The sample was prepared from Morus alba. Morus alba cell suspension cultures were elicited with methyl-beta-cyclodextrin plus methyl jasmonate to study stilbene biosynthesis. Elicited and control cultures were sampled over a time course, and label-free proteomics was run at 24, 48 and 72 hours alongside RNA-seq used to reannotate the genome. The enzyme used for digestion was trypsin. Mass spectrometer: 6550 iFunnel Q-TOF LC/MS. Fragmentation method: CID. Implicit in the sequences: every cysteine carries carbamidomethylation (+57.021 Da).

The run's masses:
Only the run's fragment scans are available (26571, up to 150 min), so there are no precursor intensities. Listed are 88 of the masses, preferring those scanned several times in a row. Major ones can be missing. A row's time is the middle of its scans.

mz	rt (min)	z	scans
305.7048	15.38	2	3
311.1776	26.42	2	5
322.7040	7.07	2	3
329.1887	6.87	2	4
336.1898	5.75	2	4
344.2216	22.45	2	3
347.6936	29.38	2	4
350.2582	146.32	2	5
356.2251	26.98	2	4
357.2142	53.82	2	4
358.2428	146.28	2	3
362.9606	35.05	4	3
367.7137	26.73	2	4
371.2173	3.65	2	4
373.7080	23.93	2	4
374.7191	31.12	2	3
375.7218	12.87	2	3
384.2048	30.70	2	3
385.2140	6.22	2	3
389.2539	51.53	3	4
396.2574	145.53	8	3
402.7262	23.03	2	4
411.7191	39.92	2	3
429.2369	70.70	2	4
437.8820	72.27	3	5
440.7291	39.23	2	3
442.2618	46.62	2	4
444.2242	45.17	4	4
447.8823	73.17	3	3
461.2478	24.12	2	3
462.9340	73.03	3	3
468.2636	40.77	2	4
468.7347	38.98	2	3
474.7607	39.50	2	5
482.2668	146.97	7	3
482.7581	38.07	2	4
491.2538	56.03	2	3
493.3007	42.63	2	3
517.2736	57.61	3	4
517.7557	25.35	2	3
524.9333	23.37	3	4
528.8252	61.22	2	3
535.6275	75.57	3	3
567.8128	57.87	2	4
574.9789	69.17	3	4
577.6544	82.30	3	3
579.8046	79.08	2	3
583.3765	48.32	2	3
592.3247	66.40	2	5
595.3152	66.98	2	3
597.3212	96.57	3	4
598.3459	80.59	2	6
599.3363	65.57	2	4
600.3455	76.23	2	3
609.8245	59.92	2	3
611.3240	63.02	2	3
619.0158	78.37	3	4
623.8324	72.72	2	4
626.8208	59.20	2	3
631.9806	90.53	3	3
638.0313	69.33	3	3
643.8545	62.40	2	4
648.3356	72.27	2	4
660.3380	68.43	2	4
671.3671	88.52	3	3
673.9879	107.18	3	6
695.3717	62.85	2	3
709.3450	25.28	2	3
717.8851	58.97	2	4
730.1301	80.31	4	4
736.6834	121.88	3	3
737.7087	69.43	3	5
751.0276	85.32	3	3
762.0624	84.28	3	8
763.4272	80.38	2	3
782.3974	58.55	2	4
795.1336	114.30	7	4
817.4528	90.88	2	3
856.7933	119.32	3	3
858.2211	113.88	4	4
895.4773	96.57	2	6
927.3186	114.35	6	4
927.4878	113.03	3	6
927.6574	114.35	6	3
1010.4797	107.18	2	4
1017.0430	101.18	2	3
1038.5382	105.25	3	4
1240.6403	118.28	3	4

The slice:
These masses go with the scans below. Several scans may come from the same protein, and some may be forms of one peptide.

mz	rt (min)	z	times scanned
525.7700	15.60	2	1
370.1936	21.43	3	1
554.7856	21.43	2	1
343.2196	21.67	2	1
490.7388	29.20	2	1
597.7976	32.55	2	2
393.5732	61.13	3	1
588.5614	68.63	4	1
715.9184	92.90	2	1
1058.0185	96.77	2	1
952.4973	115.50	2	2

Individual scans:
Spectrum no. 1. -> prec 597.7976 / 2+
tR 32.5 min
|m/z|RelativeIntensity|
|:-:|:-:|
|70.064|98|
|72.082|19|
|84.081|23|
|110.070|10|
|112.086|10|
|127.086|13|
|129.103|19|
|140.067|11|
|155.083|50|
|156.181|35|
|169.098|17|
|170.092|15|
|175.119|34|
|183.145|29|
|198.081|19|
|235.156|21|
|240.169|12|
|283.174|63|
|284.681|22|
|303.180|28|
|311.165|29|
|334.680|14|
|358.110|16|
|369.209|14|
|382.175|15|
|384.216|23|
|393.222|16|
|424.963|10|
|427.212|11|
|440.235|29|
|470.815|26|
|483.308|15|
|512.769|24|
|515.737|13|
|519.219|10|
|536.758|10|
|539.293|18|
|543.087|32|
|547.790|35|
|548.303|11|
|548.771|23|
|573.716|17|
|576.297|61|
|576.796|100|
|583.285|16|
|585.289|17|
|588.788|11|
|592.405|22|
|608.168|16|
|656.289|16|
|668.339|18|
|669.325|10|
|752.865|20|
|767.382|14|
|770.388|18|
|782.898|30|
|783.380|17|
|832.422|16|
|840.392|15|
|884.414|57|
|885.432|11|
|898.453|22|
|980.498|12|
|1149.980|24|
Annotated peaks:
175.119 → y1 +R
303.180 → y2 +Q
440.235 → y3 +H
668.339 → y5 +EV
334.680 → y5++
783.380 → y6 +D
884.414 → y7 +T
547.790 → y9++ +PI
311.165 → b3 +(carb)-GPI
656.289 → b6 +TDE
980.498 → y8-NH3
170.092 → a2
283.174 → a3
588.788 → p-H2O++
70.064 → imm P
72.082 → imm V
110.070 → imm H
112.086 → imm R-NH3
Possible identities:
1. (carb)-GPITDEVHQR (90%)

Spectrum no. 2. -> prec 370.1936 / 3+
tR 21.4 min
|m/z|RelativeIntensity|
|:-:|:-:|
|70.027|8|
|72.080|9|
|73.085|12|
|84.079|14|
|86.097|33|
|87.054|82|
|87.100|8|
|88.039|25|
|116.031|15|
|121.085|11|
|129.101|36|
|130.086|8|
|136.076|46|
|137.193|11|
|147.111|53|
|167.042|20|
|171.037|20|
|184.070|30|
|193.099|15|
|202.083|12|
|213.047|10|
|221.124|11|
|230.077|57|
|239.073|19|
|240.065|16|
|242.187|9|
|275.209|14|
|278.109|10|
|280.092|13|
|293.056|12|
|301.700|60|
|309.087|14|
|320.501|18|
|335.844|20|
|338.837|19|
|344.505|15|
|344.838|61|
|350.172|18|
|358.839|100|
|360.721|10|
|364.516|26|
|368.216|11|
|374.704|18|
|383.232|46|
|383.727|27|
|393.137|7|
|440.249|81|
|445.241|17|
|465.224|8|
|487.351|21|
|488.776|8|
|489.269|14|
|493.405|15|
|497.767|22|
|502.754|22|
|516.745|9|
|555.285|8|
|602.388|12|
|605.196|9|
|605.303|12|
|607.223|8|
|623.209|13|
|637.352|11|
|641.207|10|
Annotated peaks:
147.111 → y1 +K
275.209 → y2 +K
487.351 → y4 +VI
602.388 → y5 +D
301.700 → y5++
383.232 → y6++ +Y
440.249 → y8++ +GG
497.767 → y9++ +D
230.077 → b2 +ND
129.101 → y1-H2O
130.086 → y1-NH3
213.047 → b2-NH3
605.196 → b6-NH3
87.054 → a1
202.083 → a2
364.516 → p-NH3+++
242.187 → internal IK
72.080 → imm V
86.097 → imm L/I
88.039 → imm D
136.076 → imm Y
87.100 → imm L/I M+1
Possible identities:
1. NDGGYDVIKK (99%)

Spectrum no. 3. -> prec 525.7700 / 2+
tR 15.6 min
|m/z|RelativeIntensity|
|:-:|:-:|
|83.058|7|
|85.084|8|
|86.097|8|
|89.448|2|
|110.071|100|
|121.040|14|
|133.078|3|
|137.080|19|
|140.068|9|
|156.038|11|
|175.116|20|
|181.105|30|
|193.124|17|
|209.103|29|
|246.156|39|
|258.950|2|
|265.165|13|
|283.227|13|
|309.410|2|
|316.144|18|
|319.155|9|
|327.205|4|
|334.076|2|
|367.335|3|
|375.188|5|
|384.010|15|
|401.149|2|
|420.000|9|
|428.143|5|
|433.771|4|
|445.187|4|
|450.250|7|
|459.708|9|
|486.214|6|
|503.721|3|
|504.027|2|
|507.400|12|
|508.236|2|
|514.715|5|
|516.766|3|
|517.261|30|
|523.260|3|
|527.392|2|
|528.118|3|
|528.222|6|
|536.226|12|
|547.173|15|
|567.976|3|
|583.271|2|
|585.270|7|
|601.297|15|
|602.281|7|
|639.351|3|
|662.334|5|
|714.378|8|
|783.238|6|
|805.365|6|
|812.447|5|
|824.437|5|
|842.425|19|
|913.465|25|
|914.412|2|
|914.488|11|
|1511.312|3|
Annotated peaks:
175.116 → y1 +R
246.156 → y2 +A
601.297 → y5 +PEE
714.378 → y6 +L
842.425 → y7 +Q
913.465 → y8 +A
209.103 → b2 +HA
450.250 → b4 +QL
824.437 → y7-H2O
319.155 → b3-H2O
181.105 → a2
516.766 → p-H2O++
517.261 → p-NH3++
86.097 → imm L/I
110.071 → imm H
Possible identities:
1. HAQLPEEAR (99%)

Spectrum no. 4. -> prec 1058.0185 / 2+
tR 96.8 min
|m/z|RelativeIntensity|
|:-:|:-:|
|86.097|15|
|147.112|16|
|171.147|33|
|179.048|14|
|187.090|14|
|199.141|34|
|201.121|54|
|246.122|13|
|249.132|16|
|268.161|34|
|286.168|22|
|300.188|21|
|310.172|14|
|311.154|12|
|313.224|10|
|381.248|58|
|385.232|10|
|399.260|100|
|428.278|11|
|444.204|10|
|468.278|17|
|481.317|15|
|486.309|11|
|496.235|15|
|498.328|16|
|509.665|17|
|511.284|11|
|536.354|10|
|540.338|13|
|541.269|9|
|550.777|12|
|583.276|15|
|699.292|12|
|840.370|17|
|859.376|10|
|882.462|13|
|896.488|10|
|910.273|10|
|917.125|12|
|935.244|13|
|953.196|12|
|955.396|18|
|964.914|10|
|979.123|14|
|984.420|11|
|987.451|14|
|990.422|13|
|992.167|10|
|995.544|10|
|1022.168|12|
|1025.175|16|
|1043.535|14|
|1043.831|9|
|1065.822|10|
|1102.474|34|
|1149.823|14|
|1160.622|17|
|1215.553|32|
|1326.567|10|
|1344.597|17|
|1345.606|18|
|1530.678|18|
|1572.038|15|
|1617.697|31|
Annotated peaks:
147.112 → y1 +K
310.172 → y2 +Y
496.235 → y4 +DA
583.276 → y5 +S
840.370 → y7 +EQ
955.396 → y8 +D
1102.474 → y9 +F
1215.553 → y10 +L
1344.597 → y11 +E
1530.678 → y12 +W
1617.697 → y13 +S
199.141 → b2 +VV
399.260 → b4 +SL
498.328 → b5 +V
1160.622 → b10
1326.567 → y11-H2O
268.161 → b3-H2O
381.248 → b4-H2O
882.462 → b8-H2O
995.544 → b9-H2O
171.147 → a2
201.121 → internal SL
86.097 → imm L/I
1345.606 → y11 M+1
Possible identities:
1. VVSLVSWELFDEQSDAYK (99%)

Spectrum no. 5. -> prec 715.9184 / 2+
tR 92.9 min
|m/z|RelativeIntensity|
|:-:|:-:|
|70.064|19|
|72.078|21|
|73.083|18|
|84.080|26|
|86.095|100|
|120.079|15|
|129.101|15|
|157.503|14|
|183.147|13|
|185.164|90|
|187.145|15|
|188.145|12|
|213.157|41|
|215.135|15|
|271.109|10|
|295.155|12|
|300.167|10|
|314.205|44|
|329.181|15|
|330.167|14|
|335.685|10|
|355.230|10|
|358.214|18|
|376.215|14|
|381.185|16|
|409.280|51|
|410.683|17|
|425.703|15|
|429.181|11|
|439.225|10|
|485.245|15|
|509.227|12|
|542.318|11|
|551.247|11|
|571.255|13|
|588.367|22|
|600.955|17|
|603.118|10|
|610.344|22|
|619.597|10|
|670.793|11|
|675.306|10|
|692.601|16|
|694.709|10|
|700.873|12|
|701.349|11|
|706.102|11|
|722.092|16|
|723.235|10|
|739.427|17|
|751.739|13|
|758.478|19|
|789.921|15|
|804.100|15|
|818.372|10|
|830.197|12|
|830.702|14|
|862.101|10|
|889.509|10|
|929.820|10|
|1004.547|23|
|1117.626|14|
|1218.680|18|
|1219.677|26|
Annotated peaks:
376.215 → y4
588.367 → y6 +LV
758.478 → y8 +GL
889.509 → y9 +M
1004.547 → y10 +D
1117.626 → y11 +L
1218.680 → y12 +T
213.157 → b2 +VI
314.205 → b3 +T
542.318 → b5 +LD
129.101 → y1-H2O
358.214 → y4-H2O
409.280 → b4-H2O
185.164 → a2
329.181 → internal VAGT
330.167 → internal TLD
72.078 → imm V
84.080 → imm K-NH3
86.095 → imm L/I
1219.677 → y12 M+1
Possible identities:
1. VITLDMGLLVAGTK (99%)

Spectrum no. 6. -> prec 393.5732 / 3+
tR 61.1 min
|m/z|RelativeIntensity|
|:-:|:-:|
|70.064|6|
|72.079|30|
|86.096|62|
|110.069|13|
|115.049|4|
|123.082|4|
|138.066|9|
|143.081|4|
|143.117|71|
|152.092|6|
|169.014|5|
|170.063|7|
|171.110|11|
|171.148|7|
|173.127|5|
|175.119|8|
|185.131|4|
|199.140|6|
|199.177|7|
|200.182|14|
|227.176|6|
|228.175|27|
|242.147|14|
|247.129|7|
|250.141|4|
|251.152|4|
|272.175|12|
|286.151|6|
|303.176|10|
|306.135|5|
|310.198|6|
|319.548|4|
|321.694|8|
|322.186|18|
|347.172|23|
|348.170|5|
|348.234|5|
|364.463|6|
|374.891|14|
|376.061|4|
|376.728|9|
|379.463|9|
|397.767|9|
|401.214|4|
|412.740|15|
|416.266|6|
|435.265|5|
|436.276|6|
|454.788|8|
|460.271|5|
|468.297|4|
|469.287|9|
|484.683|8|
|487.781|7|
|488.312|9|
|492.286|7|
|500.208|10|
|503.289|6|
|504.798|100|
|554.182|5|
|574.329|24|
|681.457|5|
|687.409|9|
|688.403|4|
Annotated peaks:
175.119 → y1 +R
303.176 → y3 +GA
152.092 → y3++
416.266 → y4 +L
503.289 → y5 +S
574.329 → y6 +A
687.409 → y7 +L
412.740 → y8++ +H
469.287 → y9++ +L
504.798 → y10++ +A
171.110 → b2 +GI
242.147 → b3 +A
492.286 → b5 +LH
286.151 → y3-NH3
460.271 → y9-H2O++
143.117 → a2
322.186 → internal ALH
86.096 → imm L/I
110.069 → imm H
Possible identities:
1. GIALHLASLGAR (99%)

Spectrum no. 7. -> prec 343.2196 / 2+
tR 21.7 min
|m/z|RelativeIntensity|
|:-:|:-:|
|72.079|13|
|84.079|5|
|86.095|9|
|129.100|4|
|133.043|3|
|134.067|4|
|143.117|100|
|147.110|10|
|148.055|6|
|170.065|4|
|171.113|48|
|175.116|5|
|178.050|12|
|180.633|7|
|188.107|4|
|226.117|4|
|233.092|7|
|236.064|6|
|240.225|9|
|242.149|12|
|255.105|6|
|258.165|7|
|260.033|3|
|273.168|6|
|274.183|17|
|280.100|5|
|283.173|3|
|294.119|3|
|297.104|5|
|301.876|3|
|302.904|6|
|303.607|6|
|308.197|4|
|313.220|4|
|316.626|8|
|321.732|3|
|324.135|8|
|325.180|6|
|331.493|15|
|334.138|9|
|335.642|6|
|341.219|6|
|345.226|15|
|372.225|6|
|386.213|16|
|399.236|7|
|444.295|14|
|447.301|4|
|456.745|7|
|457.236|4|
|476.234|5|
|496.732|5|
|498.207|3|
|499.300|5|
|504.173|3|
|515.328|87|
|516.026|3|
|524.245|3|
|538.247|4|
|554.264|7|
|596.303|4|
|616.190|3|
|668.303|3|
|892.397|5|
Annotated peaks:
175.116 → y1 +R
274.183 → y2 +V
345.226 → y3 +A
444.295 → y4 +V
515.328 → y5 +A
258.165 → y5++
171.113 → b2 +AV
242.149 → b3 +A
341.219 → b4 +V
143.117 → a2
313.220 → a4
72.079 → imm V
Possible identities:
1. AVAVAVR (60%)

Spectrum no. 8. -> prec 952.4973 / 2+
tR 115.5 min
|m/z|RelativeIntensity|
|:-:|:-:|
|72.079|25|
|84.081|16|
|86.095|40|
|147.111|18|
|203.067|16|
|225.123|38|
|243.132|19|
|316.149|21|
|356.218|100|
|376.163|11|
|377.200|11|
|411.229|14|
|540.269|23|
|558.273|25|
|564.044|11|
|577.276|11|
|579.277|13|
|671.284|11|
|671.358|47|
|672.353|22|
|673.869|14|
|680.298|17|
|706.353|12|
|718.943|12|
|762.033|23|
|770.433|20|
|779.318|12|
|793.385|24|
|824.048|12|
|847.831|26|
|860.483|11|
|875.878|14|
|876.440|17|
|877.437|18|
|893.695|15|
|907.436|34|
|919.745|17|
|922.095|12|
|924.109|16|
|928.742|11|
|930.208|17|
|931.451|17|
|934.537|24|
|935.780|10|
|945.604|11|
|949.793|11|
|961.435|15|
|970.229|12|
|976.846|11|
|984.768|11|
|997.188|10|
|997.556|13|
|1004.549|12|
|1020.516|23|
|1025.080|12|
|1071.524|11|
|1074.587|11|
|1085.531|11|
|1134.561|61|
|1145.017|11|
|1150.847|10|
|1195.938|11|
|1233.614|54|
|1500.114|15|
Annotated peaks:
147.111 → y1 +K
377.200 → y3 +TE
680.298 → y6 +SDT
793.385 → y7 +L
907.436 → y8 +N
1020.516 → y9 +L
1134.561 → y10 +N
1233.614 → y11 +V
673.869 → y12++ +L
243.132 → b2 +(ac)-SL
356.218 → b3 +L
558.273 → b5 +SD
671.358 → b6 +L
770.433 → b7 +V
997.556 → b9 +NL
225.123 → b2-H2O
540.269 → b5-H2O
203.067 → internal SD
316.149 → internal LSD
72.079 → imm V
84.081 → imm K-NH3
86.095 → imm L/I
Possible identities:
1. (ac)-SLLSDLVNLNLSDTTEK (99%)

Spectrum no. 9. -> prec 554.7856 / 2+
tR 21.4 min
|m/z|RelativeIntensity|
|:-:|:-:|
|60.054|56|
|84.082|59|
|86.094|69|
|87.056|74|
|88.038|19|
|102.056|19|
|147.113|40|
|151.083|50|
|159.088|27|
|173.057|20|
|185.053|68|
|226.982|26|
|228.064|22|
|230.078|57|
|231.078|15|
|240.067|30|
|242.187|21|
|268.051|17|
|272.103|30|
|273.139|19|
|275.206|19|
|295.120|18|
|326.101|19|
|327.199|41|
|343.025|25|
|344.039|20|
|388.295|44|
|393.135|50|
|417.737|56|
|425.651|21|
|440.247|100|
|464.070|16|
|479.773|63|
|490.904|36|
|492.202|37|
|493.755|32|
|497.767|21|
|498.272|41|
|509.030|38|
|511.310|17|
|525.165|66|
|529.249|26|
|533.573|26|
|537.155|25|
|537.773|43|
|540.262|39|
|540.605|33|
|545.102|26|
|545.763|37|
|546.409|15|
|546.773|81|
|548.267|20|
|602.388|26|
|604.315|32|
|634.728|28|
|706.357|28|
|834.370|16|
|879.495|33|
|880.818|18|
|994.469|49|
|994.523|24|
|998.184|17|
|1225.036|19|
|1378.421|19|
Same neutral mass as scan 2, at another charge and at about the same time. Recurring here: that scan's b2, y1, y2, y5, y8++ and y9++.
Annotated peaks:
147.113 → y1 +K
275.206 → y2 +K
388.295 → y3 +I
602.388 → y5 +DV
879.495 → y8 +GGY
440.247 → y8++
994.523 → y9 +D
497.767 → y9++
230.078 → b2 +ND
834.370 → b8
87.056 → a1
84.082 → imm K-NH3
86.094 → imm L/I
88.038 → imm D
Possible identities:
1. NDGGYDVIKK (99%)

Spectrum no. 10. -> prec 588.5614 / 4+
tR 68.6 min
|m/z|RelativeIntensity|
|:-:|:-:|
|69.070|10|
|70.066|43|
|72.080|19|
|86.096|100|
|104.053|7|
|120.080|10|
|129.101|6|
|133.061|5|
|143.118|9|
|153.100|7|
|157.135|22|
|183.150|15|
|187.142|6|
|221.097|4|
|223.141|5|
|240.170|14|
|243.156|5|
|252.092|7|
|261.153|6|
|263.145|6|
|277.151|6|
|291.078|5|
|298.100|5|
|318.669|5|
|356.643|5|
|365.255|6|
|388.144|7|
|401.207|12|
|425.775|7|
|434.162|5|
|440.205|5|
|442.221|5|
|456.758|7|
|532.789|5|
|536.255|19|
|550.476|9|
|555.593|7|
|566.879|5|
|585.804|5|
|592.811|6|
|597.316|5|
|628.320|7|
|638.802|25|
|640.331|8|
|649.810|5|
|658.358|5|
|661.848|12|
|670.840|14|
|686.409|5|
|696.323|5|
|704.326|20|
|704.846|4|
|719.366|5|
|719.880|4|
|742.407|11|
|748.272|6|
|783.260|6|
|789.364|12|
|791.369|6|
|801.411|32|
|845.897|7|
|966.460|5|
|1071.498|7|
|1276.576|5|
Annotated peaks:
801.411 → y8
401.207 → y8++
1071.498 → b9
536.255 → b9++
670.840 → b12++ +IVG
719.366 → b13++ +P
129.101 → y1-H2O
661.848 → b12-H2O++
277.151 → internal YI
388.144 → internal NDGT
70.066 → imm P
72.080 → imm V
86.096 → imm L/I
Possible identities:
1. GKEHVEVEYIVGPIPINDGTGK (60%)

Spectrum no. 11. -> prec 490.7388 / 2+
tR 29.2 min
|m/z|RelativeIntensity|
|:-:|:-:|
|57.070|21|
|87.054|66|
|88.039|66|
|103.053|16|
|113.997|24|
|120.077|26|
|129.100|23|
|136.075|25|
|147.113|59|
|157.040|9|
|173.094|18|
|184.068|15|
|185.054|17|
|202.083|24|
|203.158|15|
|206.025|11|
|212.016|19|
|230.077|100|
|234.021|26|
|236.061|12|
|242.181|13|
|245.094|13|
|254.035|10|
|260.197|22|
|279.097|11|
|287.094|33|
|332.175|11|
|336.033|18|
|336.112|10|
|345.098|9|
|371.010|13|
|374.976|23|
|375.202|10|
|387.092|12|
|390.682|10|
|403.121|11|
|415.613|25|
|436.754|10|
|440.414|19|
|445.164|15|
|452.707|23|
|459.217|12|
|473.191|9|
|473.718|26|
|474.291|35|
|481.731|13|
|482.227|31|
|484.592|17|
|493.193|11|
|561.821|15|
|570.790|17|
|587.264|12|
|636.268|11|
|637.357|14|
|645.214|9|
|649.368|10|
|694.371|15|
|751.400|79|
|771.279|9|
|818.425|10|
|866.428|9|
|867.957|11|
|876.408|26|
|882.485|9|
Compared with scan 9, this peptide measures about 128.09 Da lighter. The peaks in common include scan 9's b2 and y1. Moved by the same mass: scan 9's y3 to 260.197 (y2 here), y5 to 474.291 (y4 here), y8 to 751.400 (y7 here), y9 to 866.428 (y8 here).
Annotated peaks:
147.113 → y1 +K
260.197 → y2 +I
474.291 → y4 +DV
637.357 → y5 +Y
751.400 → y7 +GG
866.428 → y8 +D
230.077 → b2 +ND
87.054 → a1
202.083 → a2
481.731 → p-H2O++
482.227 → p-NH3++
88.039 → imm D
136.075 → imm Y
Possible identities:
1. NDGGYDVIK (99%)

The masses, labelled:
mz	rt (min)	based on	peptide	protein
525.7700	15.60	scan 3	HAQLPEEAR	Chaperone protein ClpC (W9R8X7)
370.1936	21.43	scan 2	NDGGYDVIKK	Glutamine synthetase (W9SA98)
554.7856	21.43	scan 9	NDGGYDVIKK	Glutamine synthetase (W9SA98)
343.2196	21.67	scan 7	AVAVAVR (uncertain)	Short-chain type (W9QIF4), if the peptide is right
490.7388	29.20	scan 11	NDGGYDVIK	Glutamine synthetase (W9SA98)
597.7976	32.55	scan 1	(carb)-GPITDEVHQR	Lysosomal alpha-mannosidase (W9R0K3)
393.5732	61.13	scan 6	GIALHLASLGAR	Short-chain type (W9QIF4)
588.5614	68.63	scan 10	GKEHVEVEYIVGPIPINDGTGK (uncertain)	Lysosomal alpha-mannosidase (W9R0K3), if the peptide is right
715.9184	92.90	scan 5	VITLDMGLLVAGTK	Chaperone protein ClpC (W9R8X7)
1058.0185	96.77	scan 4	VVSLVSWELFDEQSDAYK	transketolase (W9RGS5)
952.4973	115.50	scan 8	(ac)-SLLSDLVNLNLSDTTEK	Glutamine synthetase (W9SA98)

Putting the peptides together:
- Scans 2, 8, 9 and 11: 3 peptides of Glutamine synthetase (L484_004957, W9SA98, Morus notabilis). These scans cover residues 2-18 and 259-268 of its 356 residues.
- Scans 3 and 5: 2 peptides of Chaperone protein ClpC (L484_005194, W9R8X7, Morus notabilis). These scans cover residues 316-329 and 483-491 of its 571 residues.